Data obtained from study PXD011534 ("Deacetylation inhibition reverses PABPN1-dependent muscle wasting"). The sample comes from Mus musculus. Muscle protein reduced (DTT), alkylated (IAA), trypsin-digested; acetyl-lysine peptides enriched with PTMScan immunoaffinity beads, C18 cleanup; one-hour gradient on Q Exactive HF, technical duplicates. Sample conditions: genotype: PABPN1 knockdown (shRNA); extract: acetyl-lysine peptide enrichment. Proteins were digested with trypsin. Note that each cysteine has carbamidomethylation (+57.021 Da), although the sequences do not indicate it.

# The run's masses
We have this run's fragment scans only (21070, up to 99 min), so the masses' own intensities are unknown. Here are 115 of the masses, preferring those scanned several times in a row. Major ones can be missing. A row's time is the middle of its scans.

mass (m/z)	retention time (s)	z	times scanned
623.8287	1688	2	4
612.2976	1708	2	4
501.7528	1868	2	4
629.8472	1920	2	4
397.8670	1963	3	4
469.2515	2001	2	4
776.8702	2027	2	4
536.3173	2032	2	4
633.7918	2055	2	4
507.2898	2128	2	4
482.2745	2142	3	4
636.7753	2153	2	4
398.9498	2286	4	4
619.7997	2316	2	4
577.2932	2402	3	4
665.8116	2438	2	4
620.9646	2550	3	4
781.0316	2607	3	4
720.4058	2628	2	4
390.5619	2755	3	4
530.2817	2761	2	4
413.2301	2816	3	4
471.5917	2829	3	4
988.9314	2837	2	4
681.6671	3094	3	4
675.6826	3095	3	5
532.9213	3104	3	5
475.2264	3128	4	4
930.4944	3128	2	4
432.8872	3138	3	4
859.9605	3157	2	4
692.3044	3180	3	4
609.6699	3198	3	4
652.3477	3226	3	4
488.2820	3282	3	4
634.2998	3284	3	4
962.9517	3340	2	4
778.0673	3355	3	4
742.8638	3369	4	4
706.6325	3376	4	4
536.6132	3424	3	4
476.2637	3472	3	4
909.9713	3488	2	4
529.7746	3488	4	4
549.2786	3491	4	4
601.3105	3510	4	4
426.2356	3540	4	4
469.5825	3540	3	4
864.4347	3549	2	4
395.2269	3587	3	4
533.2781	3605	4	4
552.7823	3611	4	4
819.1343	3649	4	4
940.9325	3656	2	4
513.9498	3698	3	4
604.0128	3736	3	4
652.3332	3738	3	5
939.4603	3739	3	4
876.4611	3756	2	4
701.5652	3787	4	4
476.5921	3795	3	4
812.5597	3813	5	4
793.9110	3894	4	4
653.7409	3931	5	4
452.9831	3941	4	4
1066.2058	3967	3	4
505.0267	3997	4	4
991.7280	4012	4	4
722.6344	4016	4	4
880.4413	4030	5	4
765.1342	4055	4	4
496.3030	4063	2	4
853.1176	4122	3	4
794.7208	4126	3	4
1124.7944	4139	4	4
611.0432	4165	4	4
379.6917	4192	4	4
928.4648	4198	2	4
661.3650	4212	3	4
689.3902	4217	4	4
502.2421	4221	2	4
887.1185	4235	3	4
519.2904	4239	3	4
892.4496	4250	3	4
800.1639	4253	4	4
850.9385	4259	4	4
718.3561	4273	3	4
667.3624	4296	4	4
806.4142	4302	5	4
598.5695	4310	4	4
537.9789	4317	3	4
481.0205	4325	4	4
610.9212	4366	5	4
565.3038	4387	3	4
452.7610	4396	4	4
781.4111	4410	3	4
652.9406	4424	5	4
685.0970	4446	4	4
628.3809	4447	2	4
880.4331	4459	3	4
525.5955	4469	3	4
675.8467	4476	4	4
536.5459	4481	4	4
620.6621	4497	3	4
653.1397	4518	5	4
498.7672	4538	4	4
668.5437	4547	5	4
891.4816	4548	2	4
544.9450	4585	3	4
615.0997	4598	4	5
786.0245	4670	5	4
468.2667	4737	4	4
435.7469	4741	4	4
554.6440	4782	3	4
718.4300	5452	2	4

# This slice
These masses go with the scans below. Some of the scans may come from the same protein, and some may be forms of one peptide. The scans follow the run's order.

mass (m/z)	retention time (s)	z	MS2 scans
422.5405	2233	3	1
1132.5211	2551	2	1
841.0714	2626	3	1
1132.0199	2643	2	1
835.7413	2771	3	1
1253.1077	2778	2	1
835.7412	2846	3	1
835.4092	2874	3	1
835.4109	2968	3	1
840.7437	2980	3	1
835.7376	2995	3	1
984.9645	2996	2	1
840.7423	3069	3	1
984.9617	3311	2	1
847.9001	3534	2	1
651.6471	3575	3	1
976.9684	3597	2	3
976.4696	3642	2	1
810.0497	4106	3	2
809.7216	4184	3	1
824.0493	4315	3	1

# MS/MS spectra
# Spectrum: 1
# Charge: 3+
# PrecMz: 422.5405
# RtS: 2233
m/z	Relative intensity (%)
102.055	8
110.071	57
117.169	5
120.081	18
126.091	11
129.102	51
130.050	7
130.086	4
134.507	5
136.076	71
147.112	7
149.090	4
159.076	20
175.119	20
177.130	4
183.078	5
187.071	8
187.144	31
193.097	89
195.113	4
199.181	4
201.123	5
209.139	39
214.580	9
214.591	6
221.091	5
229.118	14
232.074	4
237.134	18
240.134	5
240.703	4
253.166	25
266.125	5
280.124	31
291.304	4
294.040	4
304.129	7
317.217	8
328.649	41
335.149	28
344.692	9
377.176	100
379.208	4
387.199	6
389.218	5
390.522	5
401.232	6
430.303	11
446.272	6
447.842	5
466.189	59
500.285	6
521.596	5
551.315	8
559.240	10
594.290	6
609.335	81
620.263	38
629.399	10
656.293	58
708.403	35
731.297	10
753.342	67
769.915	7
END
Fragment matches: 102.055 = imm E; 126.091 = imm K(ac)-NH3; 175.119 = y1; 335.149 = y2; 387.199 = b4; 466.189 = y3; 500.285 = b5
Peptide matches:
1. SKGNLEK(+42.01)MCR at M+1 55%
From: Myosin-1 (Myh1, Q5SX40), if the peptide is right

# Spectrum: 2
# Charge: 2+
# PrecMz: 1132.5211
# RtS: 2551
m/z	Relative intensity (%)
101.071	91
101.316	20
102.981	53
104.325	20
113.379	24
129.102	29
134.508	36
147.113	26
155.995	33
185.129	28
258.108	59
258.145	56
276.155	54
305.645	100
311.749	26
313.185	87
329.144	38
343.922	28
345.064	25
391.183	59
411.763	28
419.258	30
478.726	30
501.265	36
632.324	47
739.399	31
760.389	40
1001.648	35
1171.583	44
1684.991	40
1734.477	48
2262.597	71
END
Fragment matches: 101.071 = imm Q; 129.102 = y1-H2O; 147.113 = y1; 185.129 = b2; 258.145 = y2-H2O; 276.155 = y2; 313.185 = b3; 329.144 = int AQE; 391.183 = y3; 632.324 = y5; 760.389 = y6
Peptide matches:
1. LAQESTMDVENDK(+42.01)QQLDEK at M+1 90%
From: Myosin-1 (Myh1, Q5SX40)

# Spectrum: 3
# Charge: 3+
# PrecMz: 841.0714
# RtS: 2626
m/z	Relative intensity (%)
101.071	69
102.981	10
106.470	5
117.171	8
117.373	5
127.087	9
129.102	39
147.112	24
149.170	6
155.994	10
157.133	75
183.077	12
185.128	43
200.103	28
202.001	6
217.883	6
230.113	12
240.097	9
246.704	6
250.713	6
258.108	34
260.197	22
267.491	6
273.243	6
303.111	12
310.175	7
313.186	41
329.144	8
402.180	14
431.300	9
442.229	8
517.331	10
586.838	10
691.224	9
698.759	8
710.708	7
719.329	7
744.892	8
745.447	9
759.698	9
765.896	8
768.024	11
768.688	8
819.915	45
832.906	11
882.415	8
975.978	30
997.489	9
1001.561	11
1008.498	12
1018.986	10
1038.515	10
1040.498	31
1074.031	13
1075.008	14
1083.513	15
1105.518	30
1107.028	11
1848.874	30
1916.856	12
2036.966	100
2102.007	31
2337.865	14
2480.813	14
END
Fragment matches: 101.071 = imm Q; 129.102 = y1-H2O; 147.112 = y1; 157.133 = a2; 185.128 = b2; 260.197 = y2; 313.186 = b3; 329.144 = int AQE; 442.229 = b4; 517.331 = y4; 586.838 = y9++; 745.447 = y6; 765.896 = y12++; 1001.561 = y8; 1008.498 = y17-CH4SO++; 1040.498 = y17++
Peptide matches:
1. LAQESTM(+15.99)DVENDK(+43.01)QQLDEKLK 85%
From: Myosin-1 (Myh1, Q5SX40)

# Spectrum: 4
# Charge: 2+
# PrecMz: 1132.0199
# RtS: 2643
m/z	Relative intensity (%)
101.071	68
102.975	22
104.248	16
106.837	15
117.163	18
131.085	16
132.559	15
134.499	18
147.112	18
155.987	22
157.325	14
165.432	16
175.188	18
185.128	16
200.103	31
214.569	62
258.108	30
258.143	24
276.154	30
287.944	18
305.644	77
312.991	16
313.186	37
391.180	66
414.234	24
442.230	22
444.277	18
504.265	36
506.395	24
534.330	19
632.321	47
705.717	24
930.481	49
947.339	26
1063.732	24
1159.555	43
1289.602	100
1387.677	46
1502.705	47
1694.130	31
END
Relative to scan 3, this peptide measures about 258.17 Da lighter. The peaks in common include that scan's b2, b3, b4 and y1.
Fragment matches: 101.071 = imm Q; 147.112 = y1; 185.128 = b2; 258.143 = y2-H2O; 276.154 = y2; 313.186 = b3; 391.180 = y3; 414.234 = a4; 442.230 = b4; 504.265 = y4; 632.321 = y5; 930.481 = y7; 1159.555 = y9; 1387.677 = y11; 1502.705 = y12
Peptide matches:
1. LAQESTMDVENDK(+42.01)QQLDEK 99%
From: Myosin-1 (Myh1, Q5SX40)

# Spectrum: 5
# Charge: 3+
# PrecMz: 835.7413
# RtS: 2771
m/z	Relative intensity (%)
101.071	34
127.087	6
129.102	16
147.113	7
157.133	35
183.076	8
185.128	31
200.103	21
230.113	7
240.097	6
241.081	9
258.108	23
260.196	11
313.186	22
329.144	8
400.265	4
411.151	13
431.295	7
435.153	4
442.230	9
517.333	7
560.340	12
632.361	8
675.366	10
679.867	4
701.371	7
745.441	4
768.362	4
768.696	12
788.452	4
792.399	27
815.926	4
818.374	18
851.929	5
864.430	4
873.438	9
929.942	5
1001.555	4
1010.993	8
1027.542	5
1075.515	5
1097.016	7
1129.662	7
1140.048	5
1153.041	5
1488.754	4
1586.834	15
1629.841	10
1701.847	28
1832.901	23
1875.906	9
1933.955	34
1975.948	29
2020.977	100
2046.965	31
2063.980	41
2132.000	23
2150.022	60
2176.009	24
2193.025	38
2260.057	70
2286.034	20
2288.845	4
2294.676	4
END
Fragment matches: none made
Peptide matches: unassigned

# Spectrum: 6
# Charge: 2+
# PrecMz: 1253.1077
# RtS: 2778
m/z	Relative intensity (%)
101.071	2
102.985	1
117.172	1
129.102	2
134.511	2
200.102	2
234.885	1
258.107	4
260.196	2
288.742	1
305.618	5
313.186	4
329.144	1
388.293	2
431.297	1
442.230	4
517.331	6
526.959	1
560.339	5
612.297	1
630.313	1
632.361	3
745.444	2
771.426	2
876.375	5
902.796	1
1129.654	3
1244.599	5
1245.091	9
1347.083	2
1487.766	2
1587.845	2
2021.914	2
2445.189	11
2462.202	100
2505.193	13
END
Fragment matches: 101.071 = imm Q; 129.102 = y1-H2O; 260.196 = y2; 313.186 = b3; 388.293 = y3; 442.230 = b4; 517.331 = y4; 612.297 = b6-H2O; 630.313 = b6; 632.361 = y5; 745.444 = y6; 876.375 = b8
Peptide matches:
1. LAQESTMDVENDK(+42.01)QQLDEKLK at M+1 80%
2. LAQESTMDVEN(+0.98)DK(+42.01)QQLDEKLK 5%
The 1 Da shift has two readings: isotope or deamidation.
From: Myosin-1 (Myh1, Q5SX40)

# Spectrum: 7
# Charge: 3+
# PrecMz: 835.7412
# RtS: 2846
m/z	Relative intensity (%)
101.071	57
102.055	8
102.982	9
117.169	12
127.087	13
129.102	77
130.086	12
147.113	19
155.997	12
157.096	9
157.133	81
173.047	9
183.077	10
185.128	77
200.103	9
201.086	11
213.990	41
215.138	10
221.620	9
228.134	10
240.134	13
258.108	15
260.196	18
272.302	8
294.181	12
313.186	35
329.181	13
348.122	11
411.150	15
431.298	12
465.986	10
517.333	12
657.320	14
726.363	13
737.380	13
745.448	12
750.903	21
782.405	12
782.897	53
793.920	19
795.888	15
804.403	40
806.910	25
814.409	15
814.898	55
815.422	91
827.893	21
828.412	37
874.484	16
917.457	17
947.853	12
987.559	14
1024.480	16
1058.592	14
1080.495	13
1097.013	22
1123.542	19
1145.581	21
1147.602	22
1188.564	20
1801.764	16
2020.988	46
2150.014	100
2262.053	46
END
Compared with scan 4, this peptide measures about 242.18 Da heavier. Recurring here: that scan's b2, b3 and y1. Shifted by that mass: that scan's y5 to 874.484 (y7 here).
Fragment matches: 101.071 = imm Q; 102.055 = imm E; 129.102 = y1-H2O; 130.086 = y1-NH3; 147.113 = y1; 157.133 = a2; 185.128 = b2; 260.196 = y2; 313.186 = b3; 348.122 = int TMD; 517.333 = y4; 745.448 = y6; 806.910 = y13-NH3++; 815.422 = y13++; 874.484 = y7; 1097.013 = y18++
Peptide matches:
1. LAQESTMDVENDK(+42.01)QQ(+0.98)LDEKLK 80%
2. LAQESTMDVEN(+0.98)DK(+42.01)QQLDEKLK 5%
From: Myosin-1 (Myh1, Q5SX40)

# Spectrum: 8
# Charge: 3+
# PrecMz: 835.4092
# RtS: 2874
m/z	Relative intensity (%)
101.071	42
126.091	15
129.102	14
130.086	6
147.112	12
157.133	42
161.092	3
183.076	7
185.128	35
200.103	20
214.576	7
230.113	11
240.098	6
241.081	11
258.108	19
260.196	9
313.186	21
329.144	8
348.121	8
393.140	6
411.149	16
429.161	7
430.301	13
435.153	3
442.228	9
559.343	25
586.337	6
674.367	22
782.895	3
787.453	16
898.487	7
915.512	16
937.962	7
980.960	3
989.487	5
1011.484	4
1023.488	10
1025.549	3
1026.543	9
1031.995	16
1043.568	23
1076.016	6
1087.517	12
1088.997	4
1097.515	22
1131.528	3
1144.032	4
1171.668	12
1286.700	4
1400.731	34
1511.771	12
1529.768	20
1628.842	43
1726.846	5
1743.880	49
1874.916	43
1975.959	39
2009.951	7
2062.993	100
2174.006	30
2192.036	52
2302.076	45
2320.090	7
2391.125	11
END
Against scan 4, the neutral mass is about 241.18 Da heavier. Shared peaks include scan 4's b2, b3, b4 and y1. Shifted by that mass: that scan's y7 to 1171.668 (y9 here), y9 to 1400.731 (y11 here), y11 to 1628.842 (y13 here), y12 to 1743.880 (y14 here).
Fragment matches: 101.071 = imm Q; 126.091 = imm K(ac)-NH3; 129.102 = y1-H2O; 130.086 = y1-NH3; 147.112 = y1; 157.133 = a2; 185.128 = b2; 200.103 = int AQ; 230.113 = int QE-CO; 240.098 = int QE-H2O; 258.108 = int QE; 260.196 = y2; 313.186 = b3; 329.144 = int AQE; 348.121 = int TMD; 430.301 = y3; 435.153 = int STMD; 442.228 = b4; 559.343 = y4; 586.337 = y9++; 674.367 = y5; 787.453 = y6; 898.487 = y7-NH3; 915.512 = y7; 937.962 = y15++; 1023.488 = y17-NH3++; 1025.549 = y8-H2O; 1026.543 = y8-NH3; 1031.995 = y17++; 1043.568 = y8; 1087.517 = y18-H2O++; 1171.668 = y9; 1286.700 = y10; 1400.731 = y11; 1511.771 = y12-H2O; 1529.768 = y12; 1628.842 = y13; 1726.846 = y14-NH3; 1743.880 = y14; 1874.916 = y15; 1975.959 = y16; 2062.993 = y17; 2174.006 = y18-H2O; 2192.036 = y18; 2302.076 = y19-H2O; 2320.090 = y19; 2391.125 = y20
Peptide matches:
1. LAQESTMDVENDKQQLDEK(+42.01)LK 99%
From: Myosin-1 (Myh1, Q5SX40)

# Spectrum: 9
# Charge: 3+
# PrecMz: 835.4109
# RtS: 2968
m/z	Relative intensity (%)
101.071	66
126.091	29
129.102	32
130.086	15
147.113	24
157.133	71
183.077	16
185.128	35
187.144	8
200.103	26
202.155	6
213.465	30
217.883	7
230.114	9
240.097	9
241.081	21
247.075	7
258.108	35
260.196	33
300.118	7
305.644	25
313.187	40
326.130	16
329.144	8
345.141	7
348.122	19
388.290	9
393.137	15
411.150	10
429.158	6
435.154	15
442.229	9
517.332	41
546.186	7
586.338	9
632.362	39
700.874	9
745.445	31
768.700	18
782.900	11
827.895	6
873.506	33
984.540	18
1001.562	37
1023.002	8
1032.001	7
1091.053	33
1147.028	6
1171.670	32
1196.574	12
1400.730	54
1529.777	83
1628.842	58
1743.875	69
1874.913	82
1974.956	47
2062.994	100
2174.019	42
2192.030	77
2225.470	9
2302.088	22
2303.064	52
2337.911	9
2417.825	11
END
Same precursor as scan 8, but 2 min later. A modification may sit on another residue here, which would move the fragments between the two sites. The peaks in common include scan 8's y11, y12, y13, y14, y15, y17, y17++ and y18.
Fragment matches: 101.071 = imm Q; 126.091 = imm K(ac)-NH3; 129.102 = y1-H2O; 130.086 = y1-NH3; 147.113 = y1; 157.133 = a2; 185.128 = b2; 200.103 = int AQ; 230.114 = int QE-CO; 240.097 = int QE-H2O; 247.075 = int MD; 258.108 = int QE; 260.196 = y2; 313.187 = b3; 329.144 = int AQE; 345.141 = int QES; 348.122 = int TMD; 388.290 = y3; 435.154 = int STMD; 442.229 = b4; 517.332 = y4; 586.338 = y9++; 632.362 = y5; 700.874 = y11++; 745.445 = y6; 873.506 = y7; 984.540 = y8-NH3; 1001.562 = y8; 1023.002 = y17-H2O++; 1032.001 = y17++; 1171.670 = y9; 1400.730 = y11; 1529.777 = y12; 1628.842 = y13; 1743.875 = y14; 1874.913 = y15; 2062.994 = y17; 2174.019 = y18-H2O; 2192.030 = y18; 2302.088 = y19-H2O; 2303.064 = y19-NH3
Peptide matches:
1. LAQESTMDVENDK(+42.01)QQLDEKLK 99%
From: Myosin-1 (Myh1, Q5SX40)

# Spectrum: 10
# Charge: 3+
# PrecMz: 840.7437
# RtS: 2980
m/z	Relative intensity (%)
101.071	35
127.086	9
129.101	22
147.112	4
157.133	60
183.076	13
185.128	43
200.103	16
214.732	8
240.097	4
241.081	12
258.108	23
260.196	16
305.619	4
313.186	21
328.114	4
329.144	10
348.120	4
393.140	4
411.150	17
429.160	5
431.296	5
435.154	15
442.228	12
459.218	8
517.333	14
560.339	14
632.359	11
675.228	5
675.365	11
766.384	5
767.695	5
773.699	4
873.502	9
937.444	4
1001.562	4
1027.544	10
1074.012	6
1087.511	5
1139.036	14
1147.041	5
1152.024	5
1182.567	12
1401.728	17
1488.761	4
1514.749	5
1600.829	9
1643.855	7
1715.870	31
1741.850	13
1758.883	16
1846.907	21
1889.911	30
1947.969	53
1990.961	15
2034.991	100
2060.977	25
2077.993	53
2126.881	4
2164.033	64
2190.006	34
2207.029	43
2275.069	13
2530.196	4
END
Relative to scan 9, this peptide measures about 16.00 Da heavier. Shared peaks include that scan's b3, b4, y1, y2, y4, y5, y7 and y8.
Fragment matches: 101.071 = imm Q; 129.101 = y1-H2O; 147.112 = y1; 157.133 = a2; 185.128 = b2; 260.196 = y2; 313.186 = b3; 329.144 = int AQE; 442.228 = b4; 517.333 = y4; 632.359 = y5; 873.502 = y7; 937.444 = y15-NH3++; 1001.562 = y8; 2060.977 = y17-H2O; 2190.006 = y18-H2O
Peptide matches:
1. LAQESTM(+15.99)DVENDK(+42.01)QQLDEKLK 90%
From: Myosin-1 (Myh1, Q5SX40)

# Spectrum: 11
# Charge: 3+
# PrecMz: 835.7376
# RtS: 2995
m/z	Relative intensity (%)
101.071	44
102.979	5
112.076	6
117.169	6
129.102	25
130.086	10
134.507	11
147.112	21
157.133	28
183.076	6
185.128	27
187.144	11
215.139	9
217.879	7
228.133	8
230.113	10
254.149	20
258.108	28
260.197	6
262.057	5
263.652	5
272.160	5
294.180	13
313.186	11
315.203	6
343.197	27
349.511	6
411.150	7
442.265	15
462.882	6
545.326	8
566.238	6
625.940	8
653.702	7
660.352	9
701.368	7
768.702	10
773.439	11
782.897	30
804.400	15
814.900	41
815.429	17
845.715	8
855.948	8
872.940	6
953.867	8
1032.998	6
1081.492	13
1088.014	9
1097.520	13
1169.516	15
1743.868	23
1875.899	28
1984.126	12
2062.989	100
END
Fragment matches: 101.071 = imm Q; 129.102 = y1-H2O; 130.086 = y1-NH3; 147.112 = y1; 157.133 = a2; 185.128 = b2; 260.197 = y2; 313.186 = b3; 701.368 = y11++; 815.429 = y13++; 872.940 = y14++; 1088.014 = y18-H2O++; 1875.899 = y15
Peptide matches:
1. LAQESTMDVENDK(+43.01)QQLDEKLK 15%
2. LAQESTMDVENDKQQLDEK(+43.01)LK 15%
These differ only in where the modification sits.
From: Myosin-1 (Myh1, Q5SX40), if the peptide is right

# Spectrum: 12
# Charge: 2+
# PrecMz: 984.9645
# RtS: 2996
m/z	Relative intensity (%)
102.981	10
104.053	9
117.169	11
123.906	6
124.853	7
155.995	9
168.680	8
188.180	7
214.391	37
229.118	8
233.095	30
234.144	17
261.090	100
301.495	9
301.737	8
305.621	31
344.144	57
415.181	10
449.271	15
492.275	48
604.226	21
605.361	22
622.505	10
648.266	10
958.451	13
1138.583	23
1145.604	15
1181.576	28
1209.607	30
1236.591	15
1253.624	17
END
Fragment matches: 104.053 = imm M; 229.118 = int ID; 233.095 = a2; 234.144 = y2; 261.090 = b2; 344.144 = int IDD; 415.181 = int DDLA; 492.275 = y4; 604.226 = b5; 605.361 = y5; 1181.576 = y10
Peptide matches:
1. MEIDDLASNM(+15.99)EVISK(+43.01)SK 40%
From: Myosin-1 (Myh1, Q5SX40), if the peptide is right

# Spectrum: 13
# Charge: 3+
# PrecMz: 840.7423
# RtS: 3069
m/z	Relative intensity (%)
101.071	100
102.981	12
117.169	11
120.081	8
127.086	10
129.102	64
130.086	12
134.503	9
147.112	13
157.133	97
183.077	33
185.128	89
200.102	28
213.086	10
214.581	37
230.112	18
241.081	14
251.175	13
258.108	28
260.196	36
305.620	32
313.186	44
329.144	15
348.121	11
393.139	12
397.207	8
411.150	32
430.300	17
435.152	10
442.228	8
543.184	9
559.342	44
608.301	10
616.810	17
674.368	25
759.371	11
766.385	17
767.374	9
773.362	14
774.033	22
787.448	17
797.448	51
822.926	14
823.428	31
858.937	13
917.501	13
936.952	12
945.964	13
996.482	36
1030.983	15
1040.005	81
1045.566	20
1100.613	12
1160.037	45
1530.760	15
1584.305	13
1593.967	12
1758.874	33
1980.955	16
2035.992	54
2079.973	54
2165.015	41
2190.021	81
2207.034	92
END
The same precursor as scan 10. A modification may sit on another residue here, which would move the fragments between the two sites. Shared peaks include that scan's b2, b3, b4, y1 and y2.
Fragment matches: 101.071 = imm Q; 129.102 = y1-H2O; 130.086 = y1-NH3; 147.112 = y1; 157.133 = a2; 185.128 = b2; 260.196 = y2; 313.186 = b3; 329.144 = int AQE; 430.300 = y3; 442.228 = b4; 559.342 = y4; 674.368 = y5; 787.448 = y6; 936.952 = y15-H2O++; 945.964 = y15++; 996.482 = y16++; 1030.983 = y17-H2O++; 1040.005 = y17++; 1160.037 = y19-NH3++; 2190.021 = y18-H2O
Peptide matches:
1. LAQESTM(+15.99)DVENDKQQLDEK(+42.01)LK 99%
From: Myosin-1 (Myh1, Q5SX40)

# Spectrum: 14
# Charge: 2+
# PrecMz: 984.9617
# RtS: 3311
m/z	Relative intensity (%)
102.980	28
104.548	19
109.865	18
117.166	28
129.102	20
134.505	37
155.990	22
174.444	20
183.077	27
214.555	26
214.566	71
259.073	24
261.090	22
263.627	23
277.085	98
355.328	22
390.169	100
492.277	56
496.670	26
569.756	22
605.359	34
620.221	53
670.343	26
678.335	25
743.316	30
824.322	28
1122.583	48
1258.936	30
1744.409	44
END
Fragment matches: none made
Peptide matches: no reliable match

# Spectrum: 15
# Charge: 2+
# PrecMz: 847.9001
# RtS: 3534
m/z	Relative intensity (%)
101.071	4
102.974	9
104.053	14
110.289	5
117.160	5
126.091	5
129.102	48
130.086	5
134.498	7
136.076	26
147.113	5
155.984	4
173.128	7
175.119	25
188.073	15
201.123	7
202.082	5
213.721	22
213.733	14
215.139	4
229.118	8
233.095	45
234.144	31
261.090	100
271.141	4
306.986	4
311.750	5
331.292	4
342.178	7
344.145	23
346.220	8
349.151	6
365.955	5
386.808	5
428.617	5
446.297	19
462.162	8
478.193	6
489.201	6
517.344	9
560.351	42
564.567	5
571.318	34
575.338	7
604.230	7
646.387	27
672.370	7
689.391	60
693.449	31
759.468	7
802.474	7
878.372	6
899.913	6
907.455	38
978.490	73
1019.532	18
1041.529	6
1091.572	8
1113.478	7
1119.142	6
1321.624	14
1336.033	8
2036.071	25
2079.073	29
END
Fragment matches: 104.053 = imm M; 129.102 = y1-H2O; 130.086 = y1-NH3; 147.113 = y1; 233.095 = a2; 234.144 = y2; 261.090 = b2; 344.145 = int IDD; 446.297 = y4; 462.162 = int SNME; 489.201 = b4; 575.338 = y5; 604.230 = b5; 907.455 = y8; 978.490 = y9; 1091.572 = y10; 1321.624 = y12
Peptide matches:
1. MEIDDLASNMEVISK 99%
From: Myosin-1 (Myh1, Q5SX40)

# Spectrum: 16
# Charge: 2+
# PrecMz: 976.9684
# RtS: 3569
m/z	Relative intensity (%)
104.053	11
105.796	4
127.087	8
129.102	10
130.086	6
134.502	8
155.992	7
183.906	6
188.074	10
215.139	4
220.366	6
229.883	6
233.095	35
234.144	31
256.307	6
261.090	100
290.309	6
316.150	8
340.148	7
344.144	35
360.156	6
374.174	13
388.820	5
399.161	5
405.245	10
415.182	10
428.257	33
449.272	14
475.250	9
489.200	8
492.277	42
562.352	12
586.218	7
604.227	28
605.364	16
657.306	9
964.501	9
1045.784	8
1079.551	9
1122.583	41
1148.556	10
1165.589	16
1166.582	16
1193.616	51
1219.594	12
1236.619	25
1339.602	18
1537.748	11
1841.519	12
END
Against scan 15, the neutral mass is about 258.14 Da heavier. The peaks in common include scan 15's b2, b4, b5 and y2. Moved by the same mass: scan 15's y1 to 405.245 (y3 here), y8 to 1165.589 (y10 here), y9 to 1236.619 (y11 here).
Fragment matches: 104.053 = imm M; 129.102 = y1-H2O; 130.086 = y1-NH3; 233.095 = a2; 234.144 = y2; 261.090 = b2; 344.144 = int IDD; 360.156 = int MEV; 374.174 = b3; 405.245 = y3; 415.182 = int DDLA; 475.250 = y4-NH3; 489.200 = b4; 492.277 = y4; 586.218 = b5-H2O; 604.227 = b5; 605.364 = y5; 1148.556 = y10-NH3; 1165.589 = y10; 1219.594 = y11-NH3; 1236.619 = y11
Peptide matches:
1. MEIDDLASNMEVISK(+43.01)SK 90%
From: Myosin-1 (Myh1, Q5SX40)

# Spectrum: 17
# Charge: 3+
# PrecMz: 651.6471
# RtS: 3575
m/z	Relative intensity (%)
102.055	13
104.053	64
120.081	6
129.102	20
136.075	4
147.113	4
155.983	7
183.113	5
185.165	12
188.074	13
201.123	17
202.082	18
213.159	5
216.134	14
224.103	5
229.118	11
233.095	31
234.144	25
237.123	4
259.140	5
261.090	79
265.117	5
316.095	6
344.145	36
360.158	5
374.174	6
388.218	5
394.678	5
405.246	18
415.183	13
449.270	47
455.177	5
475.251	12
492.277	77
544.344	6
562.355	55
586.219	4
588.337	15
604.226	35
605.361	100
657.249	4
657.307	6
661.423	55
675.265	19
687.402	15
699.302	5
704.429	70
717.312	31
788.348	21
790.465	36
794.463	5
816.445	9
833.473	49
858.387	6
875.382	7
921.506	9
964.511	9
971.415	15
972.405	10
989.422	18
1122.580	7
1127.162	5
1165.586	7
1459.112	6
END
The same neutral mass as scan 16, in a different charge state and at about the same time. Shared peaks include scan 16's b2, b3, b5, y2, y3, y4, y5 and y10.
Fragment matches: 102.055 = imm E; 104.053 = imm M; 129.102 = y1-H2O; 147.113 = y1; 183.113 = int IS-H2O; 185.165 = int VI-CO; 201.123 = int IS; 202.082 = int SN; 213.159 = int VI; 216.134 = y2-H2O; 229.118 = int ID; 233.095 = a2; 234.144 = y2; 259.140 = int SK(+43.01); 261.090 = b2; 344.145 = int IDD; 360.158 = int MEV; 374.174 = b3; 388.218 = y3-NH3; 405.246 = y3; 415.183 = int DDLA; 475.251 = y4-NH3; 492.277 = y4; 586.219 = b5-H2O; 588.337 = y5-NH3; 604.226 = b5; 605.361 = y5; 687.402 = y6-NH3; 699.302 = b6-H2O; 704.429 = y6; 717.312 = b6; 788.348 = b7; 816.445 = y7-NH3; 833.473 = y7; 875.382 = b8; 964.511 = y8; 971.415 = b9-H2O; 972.405 = b9-NH3; 989.422 = b9; 1165.586 = y10
Peptide matches:
1. MEIDDLASNMEVISK(+43.01)SK 90%
From: Myosin-1 (Myh1, Q5SX40)

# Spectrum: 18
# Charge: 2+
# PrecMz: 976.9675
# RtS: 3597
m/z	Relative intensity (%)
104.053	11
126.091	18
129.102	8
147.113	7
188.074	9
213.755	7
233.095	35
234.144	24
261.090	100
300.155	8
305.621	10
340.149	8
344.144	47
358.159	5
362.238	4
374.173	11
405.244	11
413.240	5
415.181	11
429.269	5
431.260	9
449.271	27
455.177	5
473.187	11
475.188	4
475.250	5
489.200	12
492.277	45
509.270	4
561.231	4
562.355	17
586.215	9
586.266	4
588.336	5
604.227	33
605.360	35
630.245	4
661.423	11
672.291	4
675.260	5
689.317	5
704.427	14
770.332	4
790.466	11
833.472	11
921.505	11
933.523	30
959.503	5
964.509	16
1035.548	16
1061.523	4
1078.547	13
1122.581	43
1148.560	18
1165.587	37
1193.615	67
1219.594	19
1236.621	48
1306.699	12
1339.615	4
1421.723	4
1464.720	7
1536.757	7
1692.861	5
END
Same neutral mass as scan 17, at another charge and at about the same time. Recurring here: that scan's y2, y3, y4, y5, y6, y7, y8 and y10.
Fragment matches: 104.053 = imm M; 129.102 = y1-H2O; 147.113 = y1; 233.095 = a2; 234.144 = y2; 261.090 = b2; 300.155 = int DLA; 340.149 = int EID-H2O; 344.144 = int IDD; 358.159 = int EID; 374.173 = b3; 405.244 = y3; 415.181 = int DDLA; 473.187 = int EIDD; 475.250 = y4-NH3; 489.200 = b4; 492.277 = y4; 586.215 = b5-H2O; 588.336 = y5-NH3; 604.227 = b5; 605.360 = y5; 704.427 = y6; 770.332 = b7-H2O; 833.472 = y7; 964.509 = y8; 1061.523 = y9-NH3; 1078.547 = y9; 1148.560 = y10-NH3; 1165.587 = y10; 1219.594 = y11-NH3; 1236.621 = y11; 1464.720 = y13
Peptide matches:
1. MEIDDLASNMEVISK(+43.01)SK 85%
From: Myosin-1 (Myh1, Q5SX40)

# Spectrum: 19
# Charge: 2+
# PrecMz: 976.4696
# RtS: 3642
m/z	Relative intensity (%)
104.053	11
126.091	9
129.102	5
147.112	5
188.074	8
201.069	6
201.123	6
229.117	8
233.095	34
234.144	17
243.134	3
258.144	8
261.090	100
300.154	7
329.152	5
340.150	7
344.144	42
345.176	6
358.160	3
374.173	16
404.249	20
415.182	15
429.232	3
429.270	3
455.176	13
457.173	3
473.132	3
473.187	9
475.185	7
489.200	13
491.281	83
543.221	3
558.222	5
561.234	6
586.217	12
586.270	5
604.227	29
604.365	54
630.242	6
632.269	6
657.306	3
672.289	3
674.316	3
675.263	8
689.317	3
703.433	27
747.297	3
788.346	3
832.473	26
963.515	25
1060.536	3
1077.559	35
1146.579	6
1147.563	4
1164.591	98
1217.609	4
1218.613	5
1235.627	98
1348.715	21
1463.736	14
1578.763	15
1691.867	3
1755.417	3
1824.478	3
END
Against scan 17, this peptide measures about 0.99 Da lighter. Shared peaks include that scan's b2, b3, b5, b7, y1 and y2. Moved by the same mass: that scan's y3 to 404.249, y4 to 491.281, y5 to 604.365, y6 to 703.433, y7 to 832.473.
Fragment matches: 104.053 = imm M; 126.091 = imm K(ac)-NH3; 129.102 = y1-H2O; 147.112 = y1; 201.123 = int IS; 229.117 = int ID; 233.095 = a2; 234.144 = y2; 243.134 = int EI; 258.144 = int SK(+42.01); 261.090 = b2; 300.154 = int DLA; 340.150 = int EID-H2O; 344.144 = int IDD; 345.176 = int SK(+42.01)S; 358.160 = int EID; 374.173 = b3; 404.249 = y3; 415.182 = int DDLA; 429.232 = int EVIS; 473.187 = int EIDD; 489.200 = b4; 491.281 = y4; 586.217 = b5-H2O; 604.227 = b5; 604.365 = y5; 703.433 = y6; 788.346 = b7; 832.473 = y7; 963.515 = y8; 1060.536 = y9-NH3; 1077.559 = y9; 1146.579 = y10-H2O; 1147.563 = y10-NH3; 1164.591 = y10; 1217.609 = y11-H2O; 1218.613 = y11-H2O M+1; 1235.627 = y11; 1348.715 = y12; 1463.736 = y13; 1578.763 = y14
Peptide matches:
1. MEIDDLASNMEVISK(+42.01)SK 99%
From: Myosin-1 (Myh1, Q5SX40)

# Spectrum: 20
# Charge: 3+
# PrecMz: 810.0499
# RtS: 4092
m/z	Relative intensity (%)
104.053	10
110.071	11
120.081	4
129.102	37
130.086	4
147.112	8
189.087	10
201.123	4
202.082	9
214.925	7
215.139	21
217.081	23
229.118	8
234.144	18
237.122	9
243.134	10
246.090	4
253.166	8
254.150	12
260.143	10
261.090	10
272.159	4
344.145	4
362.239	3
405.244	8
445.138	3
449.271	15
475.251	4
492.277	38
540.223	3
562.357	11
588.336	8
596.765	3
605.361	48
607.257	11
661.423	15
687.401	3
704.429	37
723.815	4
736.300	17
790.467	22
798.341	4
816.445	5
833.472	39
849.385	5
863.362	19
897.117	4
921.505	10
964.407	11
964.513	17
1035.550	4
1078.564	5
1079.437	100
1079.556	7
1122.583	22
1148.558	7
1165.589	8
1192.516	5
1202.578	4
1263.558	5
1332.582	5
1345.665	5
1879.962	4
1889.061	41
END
Compared with scan 16, the neutral mass is about 475.21 Da heavier. Recurring here: that scan's y2, y3, y4, y5 and y10. Moved by the same mass: that scan's b2 to 736.300 (b6 here), b3 to 849.385 (b7 here), b4 to 964.407 (b8 here), b5 to 1079.437 (b9 here).
Fragment matches: 104.053 = imm M; 129.102 = y1-H2O; 130.086 = y1-NH3; 147.112 = y1; 189.087 = a2; 201.123 = int IS; 202.082 = int SN; 215.139 = int EI-CO; 217.081 = b2; 229.118 = int ID; 234.144 = y2; 243.134 = int EI; 246.090 = int NM; 254.150 = int LAS-H2O; 260.143 = int MK; 261.090 = int EM; 272.159 = int LAS; 344.145 = int IDD; 405.244 = y3; 475.251 = y4-NH3; 492.277 = y4; 540.223 = b9++; 588.336 = y5-NH3; 596.765 = b10++; 605.361 = y5; 607.257 = b5; 687.401 = y6-NH3; 704.429 = y6; 723.815 = b13-H2O++; 736.300 = b6; 798.341 = b14++; 816.445 = y7-NH3; 833.472 = y7; 849.385 = b7; 964.407 = b8; 964.513 = y8; 1078.564 = y9; 1079.437 = b9; 1148.558 = y10-NH3; 1165.589 = y10; 1192.516 = b10; 1263.558 = b11; 1332.582 = b12-H2O
Peptide matches:
1. SEMKMEIDDLASNMEVISK(+43.01)SK 90%
From: Myosin-1 (Myh1, Q5SX40)

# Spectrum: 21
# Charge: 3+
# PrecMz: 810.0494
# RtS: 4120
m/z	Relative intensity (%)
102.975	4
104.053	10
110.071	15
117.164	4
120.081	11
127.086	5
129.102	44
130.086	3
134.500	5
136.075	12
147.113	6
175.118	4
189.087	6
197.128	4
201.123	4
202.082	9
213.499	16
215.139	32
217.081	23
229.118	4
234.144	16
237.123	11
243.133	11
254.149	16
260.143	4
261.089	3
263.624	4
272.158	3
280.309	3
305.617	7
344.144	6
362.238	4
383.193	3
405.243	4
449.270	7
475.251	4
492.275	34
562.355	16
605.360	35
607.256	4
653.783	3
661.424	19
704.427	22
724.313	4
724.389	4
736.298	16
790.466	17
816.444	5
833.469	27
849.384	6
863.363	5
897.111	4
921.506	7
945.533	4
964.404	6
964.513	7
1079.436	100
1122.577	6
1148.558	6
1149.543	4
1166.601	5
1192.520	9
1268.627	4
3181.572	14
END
The same neutral mass and time as scan 20, whose b10, y2, y3, y4, y5, y6, y7 and y8 recur. So it is probably the same peptide, although on its own this scan gives no match.
Fragment matches: none made
Peptide matches: none found

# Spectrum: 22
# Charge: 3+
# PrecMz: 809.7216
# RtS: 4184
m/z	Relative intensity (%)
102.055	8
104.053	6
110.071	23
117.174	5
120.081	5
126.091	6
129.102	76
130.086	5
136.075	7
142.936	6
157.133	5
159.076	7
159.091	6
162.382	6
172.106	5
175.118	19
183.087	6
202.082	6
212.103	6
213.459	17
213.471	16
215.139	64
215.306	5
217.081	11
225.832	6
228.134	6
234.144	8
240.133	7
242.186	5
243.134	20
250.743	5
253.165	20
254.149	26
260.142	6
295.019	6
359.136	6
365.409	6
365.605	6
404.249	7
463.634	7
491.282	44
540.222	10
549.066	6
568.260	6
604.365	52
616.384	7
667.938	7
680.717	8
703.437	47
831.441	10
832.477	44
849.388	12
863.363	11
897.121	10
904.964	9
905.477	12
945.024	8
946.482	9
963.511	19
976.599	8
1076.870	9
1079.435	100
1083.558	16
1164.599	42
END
Against scan 19, the neutral mass is about 475.22 Da heavier. Shared peaks include that scan's y2, y3, y4, y5, y6, y7, y8 and y10. Moved by the same mass: scan 19's b3 to 849.388 (b7 here), b5 to 1079.435 (b9 here).
Fragment matches: 102.055 = imm E; 104.053 = imm M; 126.091 = imm K(ac)-NH3; 129.102 = y1-H2O; 130.086 = y1-NH3; 159.076 = int AS; 202.082 = int SN; 215.139 = int EI-CO; 217.081 = b2; 234.144 = y2; 243.134 = int EI; 260.142 = int MK; 404.249 = y3; 491.282 = y4; 540.222 = b9++; 604.365 = y5; 703.437 = y6; 832.477 = y7; 849.388 = b7; 946.482 = y8-NH3; 963.511 = y8; 1079.435 = b9; 1164.599 = y10
Peptide matches:
1. SEMKMEIDDLASNMEVISK(+42.01)SK 98%
From: Myosin-1 (Myh1, Q5SX40)

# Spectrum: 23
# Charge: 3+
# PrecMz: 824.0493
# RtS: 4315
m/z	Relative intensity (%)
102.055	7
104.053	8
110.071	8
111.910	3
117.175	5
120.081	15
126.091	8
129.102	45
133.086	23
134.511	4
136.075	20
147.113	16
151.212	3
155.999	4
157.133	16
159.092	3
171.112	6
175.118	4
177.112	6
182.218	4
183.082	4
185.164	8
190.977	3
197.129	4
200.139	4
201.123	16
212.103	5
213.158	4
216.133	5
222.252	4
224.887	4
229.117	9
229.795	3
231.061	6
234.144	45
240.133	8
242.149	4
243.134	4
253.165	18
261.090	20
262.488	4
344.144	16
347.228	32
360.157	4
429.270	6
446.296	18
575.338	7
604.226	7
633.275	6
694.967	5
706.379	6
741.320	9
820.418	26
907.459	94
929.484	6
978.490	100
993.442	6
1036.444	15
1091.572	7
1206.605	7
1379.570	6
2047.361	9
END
Fragment matches: 102.055 = a1; 104.053 = imm M; 126.091 = imm K(ac)-NH3; 129.102 = y1-H2O; 147.113 = y1; 185.164 = int VI-CO; 201.123 = int IS; 213.158 = int VI; 216.133 = y2-H2O; 229.117 = int ID; 231.061 = int DD; 234.144 = y2; 240.133 = b2-H2O; 243.134 = int EI; 261.090 = int EM; 344.144 = int IDD; 347.228 = y3; 360.157 = int MEV; 429.270 = y4-NH3; 446.296 = y4; 575.338 = y5; 706.379 = y6; 820.418 = y7; 907.459 = y8; 978.490 = y9; 1091.572 = y10; 1206.605 = y11
Peptide matches:
1. EKSEMK(+42.01)MEIDDLASNMEVISK at M+1 85%
2. EK(+42.01)SEMKMEIDDLASNMEVISK at M+1 5%
These differ only in where the modification sits.
From: Myosin-1 (Myh1, Q5SX40)

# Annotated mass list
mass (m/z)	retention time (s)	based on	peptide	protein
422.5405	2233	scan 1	SKGNLEK(+42.01)MCR at M+1 (uncertain)	Myh1, if the peptide is right
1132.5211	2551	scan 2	LAQESTMDVENDK(+42.01)QQLDEK at M+1	Myh1
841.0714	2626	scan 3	LAQESTM(+15.99)DVENDK(+43.01)QQLDEKLK	Myh1
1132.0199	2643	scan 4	LAQESTMDVENDK(+42.01)QQLDEK	Myh1
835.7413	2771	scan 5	not assigned	-
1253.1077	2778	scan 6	LAQESTMDVENDK(+42.01)QQLDEKLK at M+1 (uncertain)	Myh1
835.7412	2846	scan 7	LAQESTMDVENDK(+42.01)QQ(+0.98)LDEKLK (uncertain)	Myh1
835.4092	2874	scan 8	LAQESTMDVENDKQQLDEK(+42.01)LK	Myh1
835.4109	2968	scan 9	LAQESTMDVENDK(+42.01)QQLDEKLK	Myh1
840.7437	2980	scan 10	LAQESTM(+15.99)DVENDK(+42.01)QQLDEKLK	Myh1
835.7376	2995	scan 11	LAQESTMDVENDK(+43.01)QQLDEKLK (only a guess)	Myh1, if the peptide is right
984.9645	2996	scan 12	MEIDDLASNM(+15.99)EVISK(+43.01)SK (only a guess)	Myh1, if the peptide is right
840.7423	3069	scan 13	LAQESTM(+15.99)DVENDKQQLDEK(+42.01)LK	Myh1
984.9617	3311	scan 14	not assigned	-
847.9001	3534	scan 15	MEIDDLASNMEVISK	Myh1
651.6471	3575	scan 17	MEIDDLASNMEVISK(+43.01)SK	Myh1
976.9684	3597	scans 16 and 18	MEIDDLASNMEVISK(+43.01)SK	Myh1
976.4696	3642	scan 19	MEIDDLASNMEVISK(+42.01)SK	Myh1
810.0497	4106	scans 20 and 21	SEMKMEIDDLASNMEVISK(+43.01)SK	Myh1
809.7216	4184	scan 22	SEMKMEIDDLASNMEVISK(+42.01)SK	Myh1
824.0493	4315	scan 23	EKSEMK(+42.01)MEIDDLASNMEVISK at M+1 (site uncertain)	Myh1

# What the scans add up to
- Scans 2, 3, 4, 6, 7, 8, 9, 10, 13, 15, 16, 17, 18, 19, 20, 22 and 23: 6 peptides of Myosin-1 (Myh1, Q5SX40). These scans cover residues 1068-1088 and 1227-1249 of its 1942 residues. Scans 1, 11 and 12 may belong here too.